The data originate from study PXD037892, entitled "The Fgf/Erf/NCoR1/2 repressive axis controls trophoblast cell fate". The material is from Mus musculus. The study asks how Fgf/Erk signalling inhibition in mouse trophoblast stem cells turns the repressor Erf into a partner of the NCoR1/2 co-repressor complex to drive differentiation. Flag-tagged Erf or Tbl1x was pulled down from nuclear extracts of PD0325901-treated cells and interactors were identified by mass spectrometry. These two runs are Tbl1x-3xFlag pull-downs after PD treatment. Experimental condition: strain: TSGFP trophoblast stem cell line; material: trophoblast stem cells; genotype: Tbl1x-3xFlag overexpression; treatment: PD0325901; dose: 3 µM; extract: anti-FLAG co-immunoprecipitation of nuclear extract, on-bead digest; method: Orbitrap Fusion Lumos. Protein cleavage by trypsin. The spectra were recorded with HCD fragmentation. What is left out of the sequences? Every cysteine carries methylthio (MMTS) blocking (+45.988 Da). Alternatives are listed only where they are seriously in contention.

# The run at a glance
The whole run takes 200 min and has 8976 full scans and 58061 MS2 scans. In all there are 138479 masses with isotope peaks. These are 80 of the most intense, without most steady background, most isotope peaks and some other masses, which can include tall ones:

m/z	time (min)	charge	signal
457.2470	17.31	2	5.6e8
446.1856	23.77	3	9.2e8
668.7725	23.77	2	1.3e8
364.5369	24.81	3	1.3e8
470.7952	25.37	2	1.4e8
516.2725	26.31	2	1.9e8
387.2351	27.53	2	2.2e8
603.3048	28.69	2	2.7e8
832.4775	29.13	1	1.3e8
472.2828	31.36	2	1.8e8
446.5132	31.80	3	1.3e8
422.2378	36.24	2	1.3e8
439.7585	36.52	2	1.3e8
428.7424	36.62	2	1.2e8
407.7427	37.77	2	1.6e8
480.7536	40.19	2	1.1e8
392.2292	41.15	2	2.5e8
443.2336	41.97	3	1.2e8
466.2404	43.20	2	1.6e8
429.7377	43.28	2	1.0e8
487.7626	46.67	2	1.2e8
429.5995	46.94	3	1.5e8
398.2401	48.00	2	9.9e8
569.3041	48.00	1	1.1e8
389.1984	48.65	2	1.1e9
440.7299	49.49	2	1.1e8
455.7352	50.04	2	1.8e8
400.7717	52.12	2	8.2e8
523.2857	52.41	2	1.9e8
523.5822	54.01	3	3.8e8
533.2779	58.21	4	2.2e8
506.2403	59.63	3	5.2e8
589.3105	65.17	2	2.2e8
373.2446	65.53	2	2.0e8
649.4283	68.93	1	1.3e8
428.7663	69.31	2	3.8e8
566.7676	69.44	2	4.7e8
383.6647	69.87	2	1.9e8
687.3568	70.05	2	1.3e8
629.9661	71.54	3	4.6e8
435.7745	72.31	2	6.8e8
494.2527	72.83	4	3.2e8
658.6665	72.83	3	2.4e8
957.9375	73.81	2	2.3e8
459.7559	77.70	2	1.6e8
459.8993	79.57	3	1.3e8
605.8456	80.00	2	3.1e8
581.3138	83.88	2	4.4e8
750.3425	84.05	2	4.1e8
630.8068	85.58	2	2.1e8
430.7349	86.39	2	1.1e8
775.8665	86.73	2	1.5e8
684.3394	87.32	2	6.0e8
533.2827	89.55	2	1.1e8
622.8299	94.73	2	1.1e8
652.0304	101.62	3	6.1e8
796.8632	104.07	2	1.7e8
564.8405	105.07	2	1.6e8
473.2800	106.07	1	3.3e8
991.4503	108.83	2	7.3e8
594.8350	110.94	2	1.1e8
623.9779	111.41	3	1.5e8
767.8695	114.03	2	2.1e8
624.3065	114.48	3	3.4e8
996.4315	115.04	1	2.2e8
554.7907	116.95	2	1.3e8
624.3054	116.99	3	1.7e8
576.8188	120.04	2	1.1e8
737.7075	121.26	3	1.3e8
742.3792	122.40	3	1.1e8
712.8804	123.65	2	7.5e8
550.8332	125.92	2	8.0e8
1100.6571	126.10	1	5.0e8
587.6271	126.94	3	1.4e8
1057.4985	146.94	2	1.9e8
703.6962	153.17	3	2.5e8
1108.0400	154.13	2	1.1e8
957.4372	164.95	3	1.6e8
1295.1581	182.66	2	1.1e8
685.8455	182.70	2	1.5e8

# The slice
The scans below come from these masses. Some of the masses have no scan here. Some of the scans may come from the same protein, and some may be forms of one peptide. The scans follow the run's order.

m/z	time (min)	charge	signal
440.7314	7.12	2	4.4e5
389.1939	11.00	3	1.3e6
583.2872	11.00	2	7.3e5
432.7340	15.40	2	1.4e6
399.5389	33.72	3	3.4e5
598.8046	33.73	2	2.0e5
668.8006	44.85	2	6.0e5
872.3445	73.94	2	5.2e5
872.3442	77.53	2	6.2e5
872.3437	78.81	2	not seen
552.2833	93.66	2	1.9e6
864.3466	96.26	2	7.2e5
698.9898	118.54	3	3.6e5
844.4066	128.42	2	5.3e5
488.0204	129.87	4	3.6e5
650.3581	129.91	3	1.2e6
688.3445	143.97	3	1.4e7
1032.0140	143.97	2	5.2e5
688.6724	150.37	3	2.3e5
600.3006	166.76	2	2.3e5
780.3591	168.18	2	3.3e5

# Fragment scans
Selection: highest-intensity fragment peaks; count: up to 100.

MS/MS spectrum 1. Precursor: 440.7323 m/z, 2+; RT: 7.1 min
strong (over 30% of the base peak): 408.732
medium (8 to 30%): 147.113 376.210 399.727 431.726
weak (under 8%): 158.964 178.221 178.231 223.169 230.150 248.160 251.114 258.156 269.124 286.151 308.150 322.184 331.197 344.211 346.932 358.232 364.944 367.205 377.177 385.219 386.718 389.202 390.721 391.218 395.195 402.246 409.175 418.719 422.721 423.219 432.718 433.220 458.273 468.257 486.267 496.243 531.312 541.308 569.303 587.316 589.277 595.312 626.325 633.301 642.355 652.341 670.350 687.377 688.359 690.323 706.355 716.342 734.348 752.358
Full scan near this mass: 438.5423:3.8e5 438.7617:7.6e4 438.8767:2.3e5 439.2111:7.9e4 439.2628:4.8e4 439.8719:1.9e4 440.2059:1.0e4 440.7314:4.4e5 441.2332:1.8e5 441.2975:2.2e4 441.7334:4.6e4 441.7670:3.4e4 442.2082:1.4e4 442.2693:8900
Putative peptide: ERVTM(ox)TK
Assignment confidence: almost certain
Protein: Serine/threonine-protein kinase 38 (Stk38, Q91VJ4)
Fragment ions: 147.113 -> y1, 230.150 -> y2-H2O, 248.160 -> y2, 258.156 -> a2, 269.124 -> b2-NH3, 286.151 -> b2, 308.150 -> b5-H2O 2+, 331.197 -> y3-CH4SO, 344.211 -> y6-CH4SO 2+, 367.205 -> b3-H2O, 376.210 -> y6 2+, 385.219 -> b3, 395.195 -> y3, 408.732 -> prec-CH4SO 2+, 431.726 -> prec-H2O 2+, 458.273 -> a4, 468.257 -> b4-H2O, 486.267 -> b4, 496.243 -> y4, 531.312 -> y5-CH4SO, 569.303 -> b5-CH4SO, 595.312 -> y5, 633.301 -> b5, 670.350 -> b6-CH4SO, 706.355 -> a6, 716.342 -> b6-H2O, 734.348 -> b6

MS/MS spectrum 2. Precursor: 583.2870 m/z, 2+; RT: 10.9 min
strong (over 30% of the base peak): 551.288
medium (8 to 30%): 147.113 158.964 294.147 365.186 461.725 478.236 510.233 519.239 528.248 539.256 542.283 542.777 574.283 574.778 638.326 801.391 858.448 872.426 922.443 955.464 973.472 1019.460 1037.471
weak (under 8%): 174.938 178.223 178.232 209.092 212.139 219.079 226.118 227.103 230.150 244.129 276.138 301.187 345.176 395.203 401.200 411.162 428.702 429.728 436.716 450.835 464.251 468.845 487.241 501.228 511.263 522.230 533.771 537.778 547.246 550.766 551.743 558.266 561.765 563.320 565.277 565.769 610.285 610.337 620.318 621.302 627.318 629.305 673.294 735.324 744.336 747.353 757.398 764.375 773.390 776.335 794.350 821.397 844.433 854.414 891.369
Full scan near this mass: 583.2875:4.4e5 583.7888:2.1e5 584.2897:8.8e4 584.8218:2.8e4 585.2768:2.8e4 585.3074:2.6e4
Putative peptide: KDTGHVYAM(ox)K
Assignment confidence: almost certain
Protein: Serine/threonine-protein kinase 38 (Stk38, Q91VJ4)
Fragment ions: 147.113 -> y1, 219.079 -> int(AM(ox)), 226.118 -> b2-H2O, 227.103 -> b2-NH3, 230.150 -> y2-CH4SO, 244.129 -> b2, 276.138 -> y2-H2O, 294.147 -> y2, 301.187 -> y3-CH4SO, 345.176 -> b3, 365.186 -> y3, 395.203 -> int(TGHV), 401.200 -> b7 2+, 411.162 -> int(DTGH), 429.728 -> y8-CH4SO 2+, 436.716 -> b8 2+, 461.725 -> y8 2+, 464.251 -> y4-CH4SO, 487.241 -> y9-CH4SO 2+, 501.228 -> b9-H2O 2+, 510.233 -> b9 2+, 511.263 -> a5, 519.239 -> y9 2+, 522.230 -> b5-NH3, 528.248 -> y4, 539.256 -> b5, 551.288 -> prec-CH4SO 2+, 563.320 -> y5-CH4SO, 574.283 -> prec-H2O 2+, 574.778 -> prec-NH3 2+, 610.285 -> y5-NH3, 620.318 -> b6-H2O, 621.302 -> b6-NH3, 627.318 -> y5, 638.326 -> b6, 747.353 -> y6-NH3, 757.398 -> y7-CH4SO, 764.375 -> y6, 773.390 -> a7, 801.391 -> b7, 821.397 -> y7, 844.433 -> a8, 854.414 -> b8-H2O, 858.448 -> y8-CH4SO, 872.426 -> b8, 922.443 -> y8, 955.464 -> b9-CH4SO, 973.472 -> y9-CH4SO, 1019.460 -> b9, 1037.471 -> y9

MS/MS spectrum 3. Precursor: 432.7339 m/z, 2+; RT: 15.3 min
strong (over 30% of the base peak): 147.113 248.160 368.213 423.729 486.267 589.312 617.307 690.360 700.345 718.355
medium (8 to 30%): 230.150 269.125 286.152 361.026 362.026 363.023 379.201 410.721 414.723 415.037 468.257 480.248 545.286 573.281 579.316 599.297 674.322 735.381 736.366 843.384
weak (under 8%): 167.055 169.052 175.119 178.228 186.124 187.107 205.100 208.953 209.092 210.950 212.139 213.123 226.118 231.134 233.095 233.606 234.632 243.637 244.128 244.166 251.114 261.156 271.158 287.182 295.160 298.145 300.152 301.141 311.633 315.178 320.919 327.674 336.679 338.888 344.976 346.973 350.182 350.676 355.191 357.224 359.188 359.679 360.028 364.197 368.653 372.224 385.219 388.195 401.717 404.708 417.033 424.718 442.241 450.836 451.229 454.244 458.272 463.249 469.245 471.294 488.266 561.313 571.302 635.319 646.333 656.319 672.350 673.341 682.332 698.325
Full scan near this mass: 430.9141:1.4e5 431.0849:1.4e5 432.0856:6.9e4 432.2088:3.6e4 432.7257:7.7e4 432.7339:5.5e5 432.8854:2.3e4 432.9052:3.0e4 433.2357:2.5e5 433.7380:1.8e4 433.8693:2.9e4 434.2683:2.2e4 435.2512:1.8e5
Against scan 1, the neutral mass is about 16.00 Da lighter. Shared peaks include that scan's b2, b3, b4, y1 and y2. Moved by the same mass: that scan's b5 to 617.307, b6 to 718.355, y3 to 379.201, y4 to 480.248, y5 to 579.316.
Putative peptide: ERVTMTK
Assignment confidence: almost certain
Protein: Serine/threonine-protein kinase 38 (Stk38, Q91VJ4)
Fragment ions: 147.113 -> y1, 205.100 -> int(TM-CO), 230.150 -> y2-H2O, 231.134 -> y2-NH3, 233.095 -> int(TM), 234.632 -> b4-H2O 2+, 243.637 -> b4 2+, 248.160 -> y2, 269.125 -> b2-NH3, 286.152 -> b2, 300.152 -> b5-H2O 2+, 350.676 -> b6-H2O 2+, 357.224 -> a3, 359.679 -> b6 2+, 368.213 -> y6 2+, 379.201 -> y3, 385.219 -> b3, 423.729 -> prec-H2O 2+, 458.272 -> a4, 468.257 -> b4-H2O, 469.245 -> b4-NH3, 480.248 -> y4, 486.267 -> b4, 488.266 -> int(RVTM), 579.316 -> y5, 589.312 -> a5, 599.297 -> b5-H2O, 617.307 -> b5, 690.360 -> a6, 700.345 -> b6-H2O, 718.355 -> b6

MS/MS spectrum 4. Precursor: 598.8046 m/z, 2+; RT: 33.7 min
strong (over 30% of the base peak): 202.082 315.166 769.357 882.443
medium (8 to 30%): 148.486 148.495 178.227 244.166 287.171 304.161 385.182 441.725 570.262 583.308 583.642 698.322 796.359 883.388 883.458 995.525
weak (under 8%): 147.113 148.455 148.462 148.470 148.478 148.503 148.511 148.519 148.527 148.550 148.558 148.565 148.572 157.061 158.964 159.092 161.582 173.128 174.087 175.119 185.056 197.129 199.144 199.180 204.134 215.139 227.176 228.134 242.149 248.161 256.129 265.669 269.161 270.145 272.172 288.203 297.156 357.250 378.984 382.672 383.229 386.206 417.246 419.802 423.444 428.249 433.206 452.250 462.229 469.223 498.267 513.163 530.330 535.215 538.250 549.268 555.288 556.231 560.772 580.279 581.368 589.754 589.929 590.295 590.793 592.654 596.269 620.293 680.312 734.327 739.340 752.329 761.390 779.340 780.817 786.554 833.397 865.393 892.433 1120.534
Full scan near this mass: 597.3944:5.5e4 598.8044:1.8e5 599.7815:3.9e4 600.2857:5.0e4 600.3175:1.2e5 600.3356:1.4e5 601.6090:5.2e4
Putative peptide: SNLIAQHEER
Assignment confidence: almost certain
Protein: Serine/threonine-protein kinase 38 (Stk38, Q91VJ4)
Fragment ions: 174.087 -> a2, 175.119 -> y1, 185.056 -> b2-NH3, 199.180 -> int(LI-CO), 202.082 -> b2, 227.176 -> int(LI), 228.134 -> int(NL), 287.171 -> a3, 297.156 -> b3-H2O, 304.161 -> y2, 315.166 -> b3, 385.182 -> y6 2+, 428.249 -> b4, 433.206 -> y3, 441.725 -> y7 2+, 498.267 -> y8 2+, 555.288 -> y9 2+, 570.262 -> y4, 590.295 -> prec-NH3 2+, 590.793 -> prec-NH3 2+ M+1, 680.312 -> y5-H2O, 698.322 -> y5, 752.329 -> y6-NH3, 769.357 -> y6, 882.443 -> y7, 995.525 -> y8

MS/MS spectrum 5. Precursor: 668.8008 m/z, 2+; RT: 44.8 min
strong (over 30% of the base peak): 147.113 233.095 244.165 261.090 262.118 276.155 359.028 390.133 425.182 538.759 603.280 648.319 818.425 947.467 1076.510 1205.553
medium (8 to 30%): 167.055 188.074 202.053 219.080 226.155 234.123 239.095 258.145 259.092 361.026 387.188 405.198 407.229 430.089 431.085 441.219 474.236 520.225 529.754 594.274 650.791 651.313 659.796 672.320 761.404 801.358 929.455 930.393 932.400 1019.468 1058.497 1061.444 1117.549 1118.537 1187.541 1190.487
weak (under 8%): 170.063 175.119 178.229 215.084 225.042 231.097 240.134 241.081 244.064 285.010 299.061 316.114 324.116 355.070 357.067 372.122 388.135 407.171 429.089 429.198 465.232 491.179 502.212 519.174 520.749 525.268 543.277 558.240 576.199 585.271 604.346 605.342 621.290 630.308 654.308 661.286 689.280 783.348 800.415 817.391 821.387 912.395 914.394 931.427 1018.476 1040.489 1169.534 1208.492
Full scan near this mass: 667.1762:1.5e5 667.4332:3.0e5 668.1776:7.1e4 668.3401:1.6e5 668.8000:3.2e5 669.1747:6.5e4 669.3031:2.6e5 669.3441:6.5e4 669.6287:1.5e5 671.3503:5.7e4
Putative peptide: MEEEGLKDEEK
Assignment confidence: almost certain
Protein: Serine/threonine-protein kinase 38 (Stk38, Q91VJ4)
Fragment ions: 147.113 -> y1, 231.097 -> int(EE-CO), 233.095 -> a2, 241.081 -> int(EE-H2O), 258.145 -> y2-H2O, 259.092 -> int(EE), 261.090 -> b2, 276.155 -> y2, 316.114 -> int(EEG), 372.122 -> b3-H2O, 387.188 -> y3-H2O, 388.135 -> int(EEE), 390.133 -> b3, 405.198 -> y3, 429.198 -> int(EEGL), 465.232 -> y8-H2O 2+, 474.236 -> y8 2+, 491.179 -> a4, 502.212 -> y4-H2O, 519.174 -> b4, 520.225 -> y4, 529.754 -> y9-H2O 2+, 538.759 -> y9 2+, 576.199 -> b5, 594.274 -> y10-H2O 2+, 603.280 -> y10 2+, 630.308 -> y5-H2O, 648.319 -> y5, 659.796 -> prec-H2O 2+, 661.286 -> a6, 689.280 -> b6, 761.404 -> y6, 800.415 -> y7-H2O, 818.425 -> y7, 914.394 -> b8-H2O, 929.455 -> y8-H2O, 932.400 -> b8, 947.467 -> y8, 1058.497 -> y9-H2O, 1061.444 -> b9, 1076.510 -> y9, 1187.541 -> y10-H2O, 1190.487 -> b10, 1205.553 -> y10

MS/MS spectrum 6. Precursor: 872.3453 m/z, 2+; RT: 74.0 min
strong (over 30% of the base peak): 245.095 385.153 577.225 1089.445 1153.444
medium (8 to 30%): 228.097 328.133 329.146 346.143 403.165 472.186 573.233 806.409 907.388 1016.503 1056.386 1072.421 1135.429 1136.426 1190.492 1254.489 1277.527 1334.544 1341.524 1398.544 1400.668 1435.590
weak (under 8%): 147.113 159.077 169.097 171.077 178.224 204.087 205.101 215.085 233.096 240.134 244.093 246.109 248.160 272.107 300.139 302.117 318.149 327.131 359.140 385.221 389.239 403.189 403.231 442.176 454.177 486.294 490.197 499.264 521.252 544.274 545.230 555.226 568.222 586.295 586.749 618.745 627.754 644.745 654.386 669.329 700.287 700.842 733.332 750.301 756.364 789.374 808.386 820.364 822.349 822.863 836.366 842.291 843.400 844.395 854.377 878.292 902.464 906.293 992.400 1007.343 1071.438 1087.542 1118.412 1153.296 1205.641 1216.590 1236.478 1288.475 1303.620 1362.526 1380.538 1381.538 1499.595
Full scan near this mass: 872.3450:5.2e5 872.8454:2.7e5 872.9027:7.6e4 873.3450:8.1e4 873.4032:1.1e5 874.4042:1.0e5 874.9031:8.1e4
Putative peptide: (ac)-AMTGSTPCSSM(ox)SNHTK
Assignment confidence: almost certain
Protein: Serine/threonine-protein kinase 38 (Stk38, Q91VJ4)
Fragment ions: 147.113 -> y1, 159.077 -> int(TG), 205.101 -> int(MT-CO), 215.085 -> int(MT-H2O), 228.097 -> int(TGS-H2O), 233.096 -> int(MT), 245.095 -> b2, 246.109 -> int(TGS), 248.160 -> y2, 318.149 -> a3, 328.133 -> b3-H2O, 346.143 -> b3, 385.153 -> b4-H2O, 385.221 -> y3, 403.165 -> b4, 472.186 -> b5-H2O, 490.197 -> b5, 499.264 -> y4, 545.230 -> y10-CH4SO 2+, 568.222 -> y10-H2O 2+, 573.233 -> b6-H2O, 577.225 -> y10 2+, 586.295 -> y5, 618.745 -> y11-H2O 2+, 627.754 -> y11 2+, 669.329 -> y6-CH4SO, 733.332 -> y6, 750.301 -> y14 2+, 756.364 -> y7-CH4SO, 820.364 -> y7, 843.400 -> y8-CH4SO, 907.388 -> y8, 992.400 -> y9-CH4SO, 1056.386 -> y9, 1089.445 -> y10-CH4SO, 1135.429 -> y10-H2O, 1136.426 -> y10-NH3, 1153.444 -> y10, 1190.492 -> y11-CH4SO, 1236.478 -> y11-H2O, 1254.489 -> y11, 1277.527 -> y12-CH4SO, 1334.544 -> y13-CH4SO, 1341.524 -> y12, 1380.538 -> y13-H2O, 1381.538 -> y13-H2O M+1, 1398.544 -> y13, 1435.590 -> y14-CH4SO, 1499.595 -> y14
Probably co-isolated: ENTPSEANLQEEEVR (2+, m/z 872.90): 244.093 -> b2, 403.231 -> y3, 789.374 -> y6, 902.464 -> y7, 1016.503 -> y8, 1087.542 -> y9, 1303.620 -> y11, 1400.668 -> y12

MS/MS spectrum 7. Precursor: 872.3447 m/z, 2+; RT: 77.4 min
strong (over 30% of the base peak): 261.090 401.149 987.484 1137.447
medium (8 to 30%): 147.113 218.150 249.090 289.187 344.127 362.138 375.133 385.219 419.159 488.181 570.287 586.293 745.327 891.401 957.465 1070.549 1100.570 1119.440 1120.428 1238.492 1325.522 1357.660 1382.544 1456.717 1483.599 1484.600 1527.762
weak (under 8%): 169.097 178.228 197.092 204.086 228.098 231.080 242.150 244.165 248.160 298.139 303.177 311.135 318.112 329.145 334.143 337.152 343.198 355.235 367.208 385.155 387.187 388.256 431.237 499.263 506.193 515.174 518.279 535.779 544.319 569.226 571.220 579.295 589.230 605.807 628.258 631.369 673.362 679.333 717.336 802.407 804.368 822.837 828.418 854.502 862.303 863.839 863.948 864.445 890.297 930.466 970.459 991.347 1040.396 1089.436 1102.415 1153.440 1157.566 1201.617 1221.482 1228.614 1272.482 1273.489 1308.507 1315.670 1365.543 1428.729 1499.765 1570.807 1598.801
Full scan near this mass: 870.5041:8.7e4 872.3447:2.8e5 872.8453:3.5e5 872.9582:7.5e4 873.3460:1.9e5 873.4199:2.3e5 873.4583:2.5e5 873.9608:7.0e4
The same precursor as scan 6, but 3 min later. A modification may sit on another residue here, which would move the fragments between the two sites. Shared peaks include that scan's y1, y2, y3, y4 and y5.
Putative peptide: (ac)-AM(ox)TGSTPCSSMSNHTK
Assignment confidence: almost certain
Protein: Serine/threonine-protein kinase 38 (Stk38, Q91VJ4)
Fragment ions: 147.113 -> y1, 197.092 -> b2-CH4SO, 231.080 -> int(M(ox)T-H2O), 248.160 -> y2, 249.090 -> int(M(ox)T), 261.090 -> b2, 298.139 -> b3-CH4SO, 334.143 -> a3, 344.127 -> b3-H2O, 362.138 -> b3, 367.208 -> y3-H2O, 385.219 -> y3, 401.149 -> b4-H2O, 419.159 -> b4, 488.181 -> b5-H2O, 499.263 -> y4, 506.193 -> b5, 569.226 -> y10 2+, 586.293 -> y5, 589.230 -> b6-H2O, 717.336 -> y6, 804.368 -> y7, 863.839 -> prec-NH3 2+, 891.401 -> y8, 1040.396 -> y9, 1119.440 -> y10-H2O, 1120.428 -> y10-NH3, 1137.447 -> y10, 1221.482 -> y11-NH3, 1238.492 -> y11, 1308.507 -> y12-NH3, 1325.522 -> y12, 1382.544 -> y13, 1483.599 -> y14, 1484.600 -> y14 M+1

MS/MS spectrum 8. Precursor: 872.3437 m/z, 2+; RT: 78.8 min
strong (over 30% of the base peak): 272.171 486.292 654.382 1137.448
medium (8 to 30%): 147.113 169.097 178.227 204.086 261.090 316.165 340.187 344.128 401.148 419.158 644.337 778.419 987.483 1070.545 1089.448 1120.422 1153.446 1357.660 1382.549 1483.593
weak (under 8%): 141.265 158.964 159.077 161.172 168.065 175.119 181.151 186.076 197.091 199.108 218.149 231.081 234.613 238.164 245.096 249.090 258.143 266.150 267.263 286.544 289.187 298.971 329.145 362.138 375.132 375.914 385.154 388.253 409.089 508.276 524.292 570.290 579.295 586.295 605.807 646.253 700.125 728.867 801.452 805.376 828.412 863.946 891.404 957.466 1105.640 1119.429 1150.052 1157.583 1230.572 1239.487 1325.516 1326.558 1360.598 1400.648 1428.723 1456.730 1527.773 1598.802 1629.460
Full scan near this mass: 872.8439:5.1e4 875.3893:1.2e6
Same precursor as scan 7. Shared peaks include scan 7's b4, y1, y5, y8, y10, y12, y13 and y14.
Putative peptide: (ac)-AM(ox)TGSTPCSSMSNHTK
Assignment confidence: highly likely
Protein: Serine/threonine-protein kinase 38 (Stk38, Q91VJ4)
Fragment ions: 147.113 -> y1, 197.091 -> b2-CH4SO, 261.090 -> b2, 344.128 -> b3-H2O, 362.138 -> b3, 401.148 -> b4-H2O, 419.158 -> b4, 586.295 -> y5, 891.404 -> y8, 1119.429 -> y10-H2O, 1120.422 -> y10-NH3, 1137.448 -> y10, 1325.516 -> y12, 1382.549 -> y13, 1483.593 -> y14

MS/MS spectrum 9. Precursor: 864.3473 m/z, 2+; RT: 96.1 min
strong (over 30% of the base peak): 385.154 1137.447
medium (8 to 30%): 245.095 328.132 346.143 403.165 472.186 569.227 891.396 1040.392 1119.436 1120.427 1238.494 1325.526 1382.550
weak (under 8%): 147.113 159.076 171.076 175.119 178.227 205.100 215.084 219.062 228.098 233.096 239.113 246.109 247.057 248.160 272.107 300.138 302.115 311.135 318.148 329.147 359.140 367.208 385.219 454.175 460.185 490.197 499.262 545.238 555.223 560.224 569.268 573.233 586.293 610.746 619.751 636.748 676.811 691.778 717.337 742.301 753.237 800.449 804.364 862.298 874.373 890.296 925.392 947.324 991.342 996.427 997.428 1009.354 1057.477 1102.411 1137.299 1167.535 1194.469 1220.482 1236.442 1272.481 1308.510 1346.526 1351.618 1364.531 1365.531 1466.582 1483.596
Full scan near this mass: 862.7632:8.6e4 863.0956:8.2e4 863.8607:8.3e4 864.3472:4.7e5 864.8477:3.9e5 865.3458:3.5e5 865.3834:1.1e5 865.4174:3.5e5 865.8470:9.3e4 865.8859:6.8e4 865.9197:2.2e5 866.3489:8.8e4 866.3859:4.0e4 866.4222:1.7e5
Against scan 8, the neutral mass is about 15.99 Da lighter. Shared peaks include that scan's y1, y5, y8, y10, y12, y13 and y14. Moved by the same mass: scan 8's b2 to 245.095, b3 to 346.143, b4 to 403.165.
Putative peptide: (ac)-AMTGSTPCSSMSNHTK
Assignment confidence: almost certain
Protein: Serine/threonine-protein kinase 38 (Stk38, Q91VJ4)
Fragment ions: 147.113 -> y1, 159.076 -> int(TG), 205.100 -> int(MT-CO), 215.084 -> int(MT-H2O), 219.062 -> int(PC-CO), 228.098 -> int(TGS-H2O), 233.096 -> int(MT), 239.113 -> int(HT), 245.095 -> b2, 246.109 -> int(TGS), 247.057 -> int(PC), 248.160 -> y2, 318.148 -> a3, 328.132 -> b3-H2O, 346.143 -> b3, 367.208 -> y3-H2O, 385.154 -> b4-H2O, 385.219 -> y3, 403.165 -> b4, 472.186 -> b5-H2O, 490.197 -> b5, 499.262 -> y4, 560.224 -> y10-H2O 2+, 569.227 -> y10 2+, 569.268 -> y5-NH3, 573.233 -> b6-H2O, 586.293 -> y5, 610.746 -> y11-H2O 2+, 619.751 -> y11 2+, 691.778 -> y13 2+, 717.337 -> y6, 742.301 -> y14 2+, 804.364 -> y7, 874.373 -> y8-NH3, 891.396 -> y8, 1040.392 -> y9, 1119.436 -> y10-H2O, 1120.427 -> y10-NH3, 1137.447 -> y10, 1220.482 -> y11-H2O, 1238.494 -> y11, 1308.510 -> y12-NH3, 1325.526 -> y12, 1364.531 -> y13-H2O, 1365.531 -> y13-NH3, 1382.550 -> y13, 1466.582 -> y14-NH3, 1483.596 -> y14

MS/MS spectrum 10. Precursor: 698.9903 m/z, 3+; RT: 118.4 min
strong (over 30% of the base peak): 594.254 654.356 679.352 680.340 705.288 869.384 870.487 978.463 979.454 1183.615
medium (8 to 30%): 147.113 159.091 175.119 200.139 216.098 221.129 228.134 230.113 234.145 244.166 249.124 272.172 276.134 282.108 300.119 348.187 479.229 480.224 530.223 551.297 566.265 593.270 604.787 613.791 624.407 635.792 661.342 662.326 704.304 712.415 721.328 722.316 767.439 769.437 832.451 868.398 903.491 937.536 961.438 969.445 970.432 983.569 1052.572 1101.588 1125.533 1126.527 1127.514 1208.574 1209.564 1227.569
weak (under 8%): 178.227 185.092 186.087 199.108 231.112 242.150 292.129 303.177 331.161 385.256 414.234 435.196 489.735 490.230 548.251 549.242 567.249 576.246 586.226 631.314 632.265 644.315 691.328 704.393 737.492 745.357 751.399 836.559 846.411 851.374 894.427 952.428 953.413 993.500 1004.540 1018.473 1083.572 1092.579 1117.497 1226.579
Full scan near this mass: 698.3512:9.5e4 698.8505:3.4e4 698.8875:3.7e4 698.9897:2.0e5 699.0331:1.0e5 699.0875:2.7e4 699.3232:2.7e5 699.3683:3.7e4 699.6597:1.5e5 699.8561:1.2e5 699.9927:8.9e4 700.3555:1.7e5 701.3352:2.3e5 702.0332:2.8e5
Putative peptide: NLNHSLPSDFTFQN(deam)MNSK
Assignment confidence: more likely than not
Other candidates: NLNHSLPSDFTFQ(deam)NMNSK, less likely
Protein: Serine/threonine-protein kinase 38 (Stk38, Q91VJ4)
Fragment ions (best match): 147.113 -> y1, 185.092 -> int(PS), 200.139 -> a2, 221.129 -> int(FT-CO), 228.134 -> b2, 231.112 -> int(FT-H2O), 234.145 -> y2, 249.124 -> int(FT), 276.134 -> int(FQ), 282.108 -> int(PSD-H2O), 300.119 -> int(PSD), 331.161 -> y3-NH3, 348.187 -> y3, 435.196 -> y7 2+, 489.735 -> b9 2+, 549.242 -> b5-NH3, 566.265 -> b5, 576.246 -> y5-H2O, 594.254 -> y5, 604.787 -> b11-H2O 2+, 613.791 -> b11 2+, 661.342 -> b6-H2O, 662.326 -> b6-NH3, 679.352 -> b6, 704.304 -> y6-H2O, 705.288 -> y6-NH3, 722.316 -> y6, 846.411 -> b8-NH3, 851.374 -> y7-H2O, 868.398 -> y15-H2O 2+, 869.384 -> y7, 952.428 -> y8-H2O, 961.438 -> b9-NH3, 970.432 -> y8, 978.463 -> b9, 1117.497 -> y9, 1125.533 -> b10, 1126.527 -> b10 M+1, 1208.574 -> b11-H2O, 1226.579 -> b11

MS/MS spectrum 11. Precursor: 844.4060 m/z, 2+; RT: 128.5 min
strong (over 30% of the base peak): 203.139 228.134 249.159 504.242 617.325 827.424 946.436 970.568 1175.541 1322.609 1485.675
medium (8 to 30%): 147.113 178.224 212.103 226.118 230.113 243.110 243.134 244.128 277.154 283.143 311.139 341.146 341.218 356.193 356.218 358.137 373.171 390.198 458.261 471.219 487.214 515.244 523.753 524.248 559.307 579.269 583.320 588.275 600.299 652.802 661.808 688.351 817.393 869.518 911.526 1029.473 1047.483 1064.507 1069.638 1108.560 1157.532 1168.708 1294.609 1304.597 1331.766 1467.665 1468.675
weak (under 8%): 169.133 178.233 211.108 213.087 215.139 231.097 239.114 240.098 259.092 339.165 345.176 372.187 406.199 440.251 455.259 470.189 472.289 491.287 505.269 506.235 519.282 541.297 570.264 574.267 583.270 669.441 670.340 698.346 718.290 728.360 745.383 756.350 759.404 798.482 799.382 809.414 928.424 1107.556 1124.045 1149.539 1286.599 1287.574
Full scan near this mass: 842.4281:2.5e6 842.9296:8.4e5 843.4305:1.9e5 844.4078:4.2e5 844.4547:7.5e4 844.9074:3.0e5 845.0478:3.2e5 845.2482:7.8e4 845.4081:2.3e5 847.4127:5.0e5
Putative peptide: KDTLTEEETQFYIA
Assignment confidence: almost certain
Protein: Serine/threonine-protein kinase 38 (Stk38, Q91VJ4)
Fragment ions: 203.139 -> y2, 212.103 -> int(TQ-H2O), 213.087 -> int(TE-H2O), 215.139 -> int(TL), 226.118 -> b2-H2O, 230.113 -> int(TQ), 231.097 -> int(TE), 244.128 -> b2, 249.159 -> int(YI-CO), 259.092 -> int(EE), 277.154 -> int(YI), 283.143 -> int(FY-CO), 311.139 -> int(FY), 345.176 -> b3, 440.251 -> b4-H2O, 458.261 -> b4, 515.244 -> b9-H2O 2+, 524.248 -> b9 2+, 541.297 -> b5-H2O, 559.307 -> b5, 579.269 -> b10-H2O 2+, 588.275 -> b10 2+, 652.802 -> b11-H2O 2+, 661.808 -> b11 2+, 670.340 -> b6-H2O, 688.351 -> b6, 799.382 -> b7-H2O, 817.393 -> b7, 928.424 -> b8-H2O, 946.436 -> b8, 1029.473 -> b9-H2O, 1047.483 -> b9, 1157.532 -> b10-H2O, 1175.541 -> b10, 1294.609 -> a11, 1304.597 -> b11-H2O, 1322.609 -> b11, 1467.665 -> b12-H2O, 1468.675 -> b12-H2O M+1, 1485.675 -> b12

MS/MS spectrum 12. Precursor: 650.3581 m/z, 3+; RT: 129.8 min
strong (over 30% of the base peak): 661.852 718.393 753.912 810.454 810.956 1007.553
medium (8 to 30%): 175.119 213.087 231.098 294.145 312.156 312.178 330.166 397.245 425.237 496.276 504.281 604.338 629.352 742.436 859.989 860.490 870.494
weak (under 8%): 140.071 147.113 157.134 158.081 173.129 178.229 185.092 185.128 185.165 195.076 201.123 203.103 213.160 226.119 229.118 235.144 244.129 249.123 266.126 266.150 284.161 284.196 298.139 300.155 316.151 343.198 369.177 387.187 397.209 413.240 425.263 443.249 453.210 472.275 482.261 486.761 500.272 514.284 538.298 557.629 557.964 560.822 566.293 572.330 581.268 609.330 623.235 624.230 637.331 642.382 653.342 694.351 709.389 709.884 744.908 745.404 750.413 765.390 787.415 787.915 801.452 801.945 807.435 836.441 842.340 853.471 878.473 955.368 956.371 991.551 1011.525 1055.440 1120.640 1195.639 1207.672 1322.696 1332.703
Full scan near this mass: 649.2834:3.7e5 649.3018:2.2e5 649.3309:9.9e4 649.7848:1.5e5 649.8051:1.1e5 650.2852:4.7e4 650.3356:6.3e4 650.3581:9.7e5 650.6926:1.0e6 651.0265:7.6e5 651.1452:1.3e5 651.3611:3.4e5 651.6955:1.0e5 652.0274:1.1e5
Putative peptide: ETVLAIDSIHQLGFIHR
Assignment confidence: almost certain
Protein: Serine/threonine-protein kinase 38 (Stk38, Q91VJ4)
Fragment ions: 157.134 -> int(LA-CO), 173.129 -> int(TV-CO), 175.119 -> y1, 185.128 -> int(LA), 185.165 -> int(VL-CO), 201.123 -> int(TV), 203.103 -> a2, 213.087 -> b2-H2O, 213.160 -> int(VL), 229.118 -> int(ID), 231.098 -> b2, 266.126 -> int(HQ), 284.196 -> int(VLA), 298.139 -> int(IDS-H2O), 300.155 -> int(AID), 312.156 -> b3-H2O, 312.178 -> y2, 316.151 -> int(IDS), 330.166 -> b3, 387.187 -> int(AIDS), 413.240 -> int(LAID), 425.237 -> b4-H2O, 425.263 -> y3, 443.249 -> b4, 453.210 -> int(DSIH), 496.276 -> b5-H2O, 504.281 -> y8 2+, 514.284 -> b5, 560.822 -> y9 2+, 572.330 -> y4, 604.338 -> y10 2+, 629.352 -> y5, 653.342 -> y11-NH3 2+, 661.852 -> y11 2+, 709.389 -> y12-H2O 2+, 709.884 -> y12-NH3 2+, 718.393 -> y12 2+, 742.436 -> y6, 744.908 -> y13-H2O 2+, 745.404 -> y13-NH3 2+, 753.912 -> y13 2+, 801.452 -> y14-H2O 2+, 801.945 -> y14-NH3 2+, 810.454 -> y14 2+, 810.956 -> y14 2+ M+1, 853.471 -> y7-NH3, 859.989 -> y15 2+, 860.490 -> y15 2+ M+1, 870.494 -> y7, 1007.553 -> y8, 1120.640 -> y9, 1207.672 -> y10, 1322.696 -> y11

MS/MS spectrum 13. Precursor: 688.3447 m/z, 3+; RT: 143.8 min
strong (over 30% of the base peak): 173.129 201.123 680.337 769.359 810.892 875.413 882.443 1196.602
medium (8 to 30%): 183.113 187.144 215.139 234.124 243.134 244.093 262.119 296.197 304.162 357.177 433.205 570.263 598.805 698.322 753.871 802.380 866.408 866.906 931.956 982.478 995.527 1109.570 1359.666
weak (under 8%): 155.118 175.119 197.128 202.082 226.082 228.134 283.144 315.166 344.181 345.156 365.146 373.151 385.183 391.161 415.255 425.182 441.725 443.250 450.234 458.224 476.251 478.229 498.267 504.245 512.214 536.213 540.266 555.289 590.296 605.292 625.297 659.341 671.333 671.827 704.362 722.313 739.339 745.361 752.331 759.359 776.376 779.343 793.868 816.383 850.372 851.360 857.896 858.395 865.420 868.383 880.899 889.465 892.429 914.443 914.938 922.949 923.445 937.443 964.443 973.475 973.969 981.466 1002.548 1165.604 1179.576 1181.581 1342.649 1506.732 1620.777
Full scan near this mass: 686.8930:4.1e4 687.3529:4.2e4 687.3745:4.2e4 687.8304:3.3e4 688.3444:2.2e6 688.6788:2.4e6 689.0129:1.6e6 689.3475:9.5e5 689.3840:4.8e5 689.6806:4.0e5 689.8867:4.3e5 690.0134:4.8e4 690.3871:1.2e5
Relative to scan 4, the neutral mass is about 866.42 Da heavier. Recurring here: scan 4's y5, y6, y6 2+, y7, y7 2+, y8, y8 2+ and y9 2+. Shifted by that mass: scan 4's b3 to 1181.581 (b10 here).
Putative peptide: VTLENFYSNLIAQHEER
Assignment confidence: almost certain
Protein: Serine/threonine-protein kinase 38 (Stk38, Q91VJ4)
Fragment ions: 173.129 -> a2, 175.119 -> y1, 183.113 -> b2-H2O, 187.144 -> int(TL-CO), 197.128 -> int(TL-H2O), 201.123 -> b2, 202.082 -> int(SN), 215.139 -> int(TL), 226.082 -> int(EN-H2O), 228.134 -> int(NL), 234.124 -> int(NF-CO), 243.134 -> int(LE), 244.093 -> int(EN), 262.119 -> int(NF), 296.197 -> b3-H2O, 304.162 -> y2, 315.166 -> int(SNL), 344.181 -> int(TLE), 357.177 -> int(LEN), 365.146 -> int(YSN), 373.151 -> int(ENF-H2O), 385.183 -> y6 2+, 391.161 -> int(ENF), 415.255 -> a4, 425.182 -> int(NFY), 433.205 -> y3, 441.725 -> y7 2+, 443.250 -> b4, 458.224 -> int(TLEN), 478.229 -> int(YSNL), 498.267 -> y8 2+, 504.245 -> int(LENF), 512.214 -> int(NFYS), 540.266 -> b5-NH3, 555.289 -> y9 2+, 570.263 -> y4, 590.296 -> y10-NH3 2+, 598.805 -> y10 2+, 671.333 -> y11-H2O 2+, 671.827 -> y11-NH3 2+, 680.337 -> y11 2+, 698.322 -> y5, 704.362 -> b6, 745.361 -> y12-NH3 2+, 752.331 -> y6-NH3, 753.871 -> y12 2+, 769.359 -> y6, 802.380 -> y13-NH3 2+, 810.892 -> y13 2+, 865.420 -> y7-NH3, 866.408 -> y14-H2O 2+, 866.906 -> y14-NH3 2+, 875.413 -> y14 2+, 882.443 -> y7, 922.949 -> y15-H2O 2+, 923.445 -> y15-NH3 2+, 931.956 -> y15 2+, 973.475 -> y16-H2O 2+, 973.969 -> y16-NH3 2+, 982.478 -> y16 2+, 995.527 -> y8, 1109.570 -> y9, 1179.576 -> y10-NH3, 1181.581 -> b10, 1196.602 -> y10, 1342.649 -> y11-NH3, 1359.666 -> y11, 1506.732 -> y12, 1620.777 -> y13

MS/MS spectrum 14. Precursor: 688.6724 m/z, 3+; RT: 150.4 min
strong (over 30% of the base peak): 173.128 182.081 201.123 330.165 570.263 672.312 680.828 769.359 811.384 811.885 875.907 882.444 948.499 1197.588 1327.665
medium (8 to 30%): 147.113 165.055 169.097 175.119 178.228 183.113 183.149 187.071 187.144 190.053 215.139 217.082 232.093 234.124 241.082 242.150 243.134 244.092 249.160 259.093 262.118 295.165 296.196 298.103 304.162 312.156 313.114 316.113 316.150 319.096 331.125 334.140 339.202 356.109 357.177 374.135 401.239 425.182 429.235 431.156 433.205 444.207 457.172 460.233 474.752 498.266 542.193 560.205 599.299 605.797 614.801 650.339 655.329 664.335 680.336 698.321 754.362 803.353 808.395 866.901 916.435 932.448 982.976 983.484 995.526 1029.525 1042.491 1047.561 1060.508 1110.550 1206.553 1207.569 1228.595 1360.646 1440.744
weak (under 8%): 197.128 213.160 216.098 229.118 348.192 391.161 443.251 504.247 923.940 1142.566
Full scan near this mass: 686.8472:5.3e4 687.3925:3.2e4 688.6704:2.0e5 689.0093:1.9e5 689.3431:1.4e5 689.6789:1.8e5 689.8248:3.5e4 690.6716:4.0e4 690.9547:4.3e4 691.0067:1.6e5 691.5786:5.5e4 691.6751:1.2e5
Compared with scan 13, the neutral mass is about 0.98 Da heavier. Shared peaks include that scan's y2, y3, y4, y5, y6, y7, y8 and y8 2+. Moved by the same mass, divided by the ion's charge: scan 13's y9 to 1110.550, y10 to 1197.588, y10 2+ to 599.299, y11 to 1360.646, y11 2+ to 680.828.
Putative peptide: VTLENFYSN(deam)LIAQHEER
Assignment confidence: almost certain
Protein: Serine/threonine-protein kinase 38 (Stk38, Q91VJ4)
Fragment ions: 173.128 -> a2, 175.119 -> y1, 183.113 -> b2-H2O, 201.123 -> b2, 296.196 -> b3-H2O, 304.162 -> y2, 316.150 -> int(SN(deam)L), 357.177 -> int(LEN), 391.161 -> int(ENF), 425.182 -> int(NFY), 429.235 -> int(SN(deam)LI), 433.205 -> y3, 443.251 -> b4, 498.266 -> y8 2+, 504.247 -> int(LENF), 570.263 -> y4, 599.299 -> y10 2+, 672.312 -> y11-NH3 2+, 680.828 -> y11 2+, 698.321 -> y5, 754.362 -> y12 2+, 769.359 -> y6, 811.384 -> y13 2+, 811.885 -> y13 2+ M+1, 866.901 -> y14-H2O 2+, 875.907 -> y14 2+, 882.444 -> y7, 923.940 -> y15-NH3 2+, 932.448 -> y15 2+, 982.976 -> y16 2+, 983.484 -> y16 2+ M+1, 995.526 -> y8, 1110.550 -> y9, 1197.588 -> y10, 1360.646 -> y11

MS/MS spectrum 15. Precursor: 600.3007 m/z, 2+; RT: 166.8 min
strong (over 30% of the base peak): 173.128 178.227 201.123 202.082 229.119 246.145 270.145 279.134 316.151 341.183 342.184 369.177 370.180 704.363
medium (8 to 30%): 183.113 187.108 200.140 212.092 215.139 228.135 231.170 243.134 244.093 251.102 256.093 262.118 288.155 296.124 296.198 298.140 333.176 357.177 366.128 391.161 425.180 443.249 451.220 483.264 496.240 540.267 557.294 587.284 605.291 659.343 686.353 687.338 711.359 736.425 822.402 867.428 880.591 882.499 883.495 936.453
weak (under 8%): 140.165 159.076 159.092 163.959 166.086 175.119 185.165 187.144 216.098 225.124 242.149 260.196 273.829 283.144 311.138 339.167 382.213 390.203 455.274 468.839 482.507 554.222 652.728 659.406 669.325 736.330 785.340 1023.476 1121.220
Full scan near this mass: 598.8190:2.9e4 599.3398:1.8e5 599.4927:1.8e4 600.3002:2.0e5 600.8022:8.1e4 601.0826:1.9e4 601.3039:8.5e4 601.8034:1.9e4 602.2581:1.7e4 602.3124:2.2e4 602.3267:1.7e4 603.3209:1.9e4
Relative to scan 13, this peptide measures about 863.43 Da lighter. The peaks in common include that scan's b2, b4 and b6. Shifted by that mass: scan 13's y9 to 246.145 (y2 here), y10 to 333.176 (y3 here), y11 to 496.240 (y4 here).
Putative peptide: VTLENFYSNL
Assignment confidence: almost certain
Protein: Serine/threonine-protein kinase 38 (Stk38, Q91VJ4)
Fragment ions: 173.128 -> a2, 183.113 -> b2-H2O, 201.123 -> b2, 228.135 -> y2-H2O, 229.119 -> y2-NH3, 246.145 -> y2, 296.198 -> b3-H2O, 316.151 -> y3-NH3, 333.176 -> y3, 339.167 -> int(LEN-H2O), 357.177 -> int(LEN), 391.161 -> int(ENF), 425.180 -> int(NFY), 443.249 -> b4, 496.240 -> y4, 540.267 -> b5-NH3, 554.222 -> int(ENFY), 557.294 -> b5, 686.353 -> b6-H2O, 687.338 -> b6-NH3, 704.363 -> b6, 867.428 -> b7, 936.453 -> b8-H2O

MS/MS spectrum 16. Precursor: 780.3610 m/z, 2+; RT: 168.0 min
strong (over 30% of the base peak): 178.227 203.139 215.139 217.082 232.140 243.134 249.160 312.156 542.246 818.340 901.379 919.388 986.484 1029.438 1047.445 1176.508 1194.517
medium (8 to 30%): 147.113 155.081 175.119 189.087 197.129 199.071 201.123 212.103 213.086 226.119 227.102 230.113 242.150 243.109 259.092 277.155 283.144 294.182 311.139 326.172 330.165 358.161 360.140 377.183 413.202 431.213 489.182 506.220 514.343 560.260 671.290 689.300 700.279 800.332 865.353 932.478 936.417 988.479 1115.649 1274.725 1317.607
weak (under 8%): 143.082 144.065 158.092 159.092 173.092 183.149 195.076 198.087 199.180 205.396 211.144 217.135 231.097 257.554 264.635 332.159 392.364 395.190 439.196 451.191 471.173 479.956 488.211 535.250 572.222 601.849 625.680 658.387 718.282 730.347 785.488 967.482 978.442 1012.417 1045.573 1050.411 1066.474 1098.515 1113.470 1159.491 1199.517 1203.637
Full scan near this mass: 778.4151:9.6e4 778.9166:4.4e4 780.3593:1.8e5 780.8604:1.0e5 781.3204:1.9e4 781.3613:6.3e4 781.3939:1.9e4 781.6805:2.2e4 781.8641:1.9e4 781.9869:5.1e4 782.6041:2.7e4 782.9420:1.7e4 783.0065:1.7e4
Against scan 11, this peptide measures about 128.09 Da lighter. Shared peaks include scan 11's y2. Moved by the same mass: that scan's b3 to 217.082 (b2 here), b4 to 330.165 (b3 here), b5 to 431.213 (b4 here), b6 to 560.260 (b5 here), b7 to 689.300 (b6 here).
Putative peptide: DTLTEEETQFYIA
Assignment confidence: almost certain
Protein: Serine/threonine-protein kinase 38 (Stk38, Q91VJ4)
Fragment ions: 189.087 -> a2, 199.071 -> b2-H2O, 203.139 -> y2, 217.082 -> b2, 312.156 -> b3-H2O, 330.165 -> b3, 360.140 -> int(TEE), 377.183 -> int(TQF), 413.202 -> b4-H2O, 431.213 -> b4, 439.196 -> int(QFY), 489.182 -> int(TEEE), 542.246 -> b5-H2O, 560.260 -> b5, 671.290 -> b6-H2O, 689.300 -> b6, 800.332 -> b7-H2O, 818.340 -> b7, 901.379 -> b8-H2O, 919.388 -> b8, 1029.438 -> b9-H2O, 1047.445 -> b9, 1176.508 -> b10-H2O, 1194.517 -> b10

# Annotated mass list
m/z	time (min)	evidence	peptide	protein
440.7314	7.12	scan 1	ERVTM(ox)TK	Stk38
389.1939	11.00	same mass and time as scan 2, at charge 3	KDTGHVYAM(ox)K	Stk38
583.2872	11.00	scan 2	KDTGHVYAM(ox)K	Stk38
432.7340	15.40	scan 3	ERVTMTK	Stk38
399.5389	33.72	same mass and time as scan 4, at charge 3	SNLIAQHEER	Stk38
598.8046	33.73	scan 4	SNLIAQHEER	Stk38
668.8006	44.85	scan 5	MEEEGLKDEEK	Stk38
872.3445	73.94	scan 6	(ac)-AMTGSTPCSSM(ox)SNHTK	Stk38
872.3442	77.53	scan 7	(ac)-AM(ox)TGSTPCSSMSNHTK	Stk38
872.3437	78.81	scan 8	(ac)-AM(ox)TGSTPCSSMSNHTK	Stk38
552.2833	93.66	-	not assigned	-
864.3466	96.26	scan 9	(ac)-AMTGSTPCSSMSNHTK	Stk38
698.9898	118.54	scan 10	NLNHSLPSDFTFQN(deam)MNSK (site uncertain)	Stk38
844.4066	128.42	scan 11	KDTLTEEETQFYIA	Stk38
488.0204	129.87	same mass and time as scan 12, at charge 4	ETVLAIDSIHQLGFIHR	Stk38
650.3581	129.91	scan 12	ETVLAIDSIHQLGFIHR	Stk38
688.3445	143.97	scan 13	VTLENFYSNLIAQHEER	Stk38
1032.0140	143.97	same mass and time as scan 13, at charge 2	VTLENFYSNLIAQHEER	Stk38
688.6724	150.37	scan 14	VTLENFYSN(deam)LIAQHEER	Stk38
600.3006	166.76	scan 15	VTLENFYSNL	Stk38
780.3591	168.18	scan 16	DTLTEEETQFYIA	Stk38

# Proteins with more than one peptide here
- Scans 1, 2, 3, 4, 5, 6, 7, 8, 9, 10, 11, 12, 13, 14, 15 and 16: 11 peptides of Serine/threonine-protein kinase 38 (Stk38, Q91VJ4). These scans cover residues 2-41, 52-62, 109-118, 181-211 and 248-265 of its 465 residues.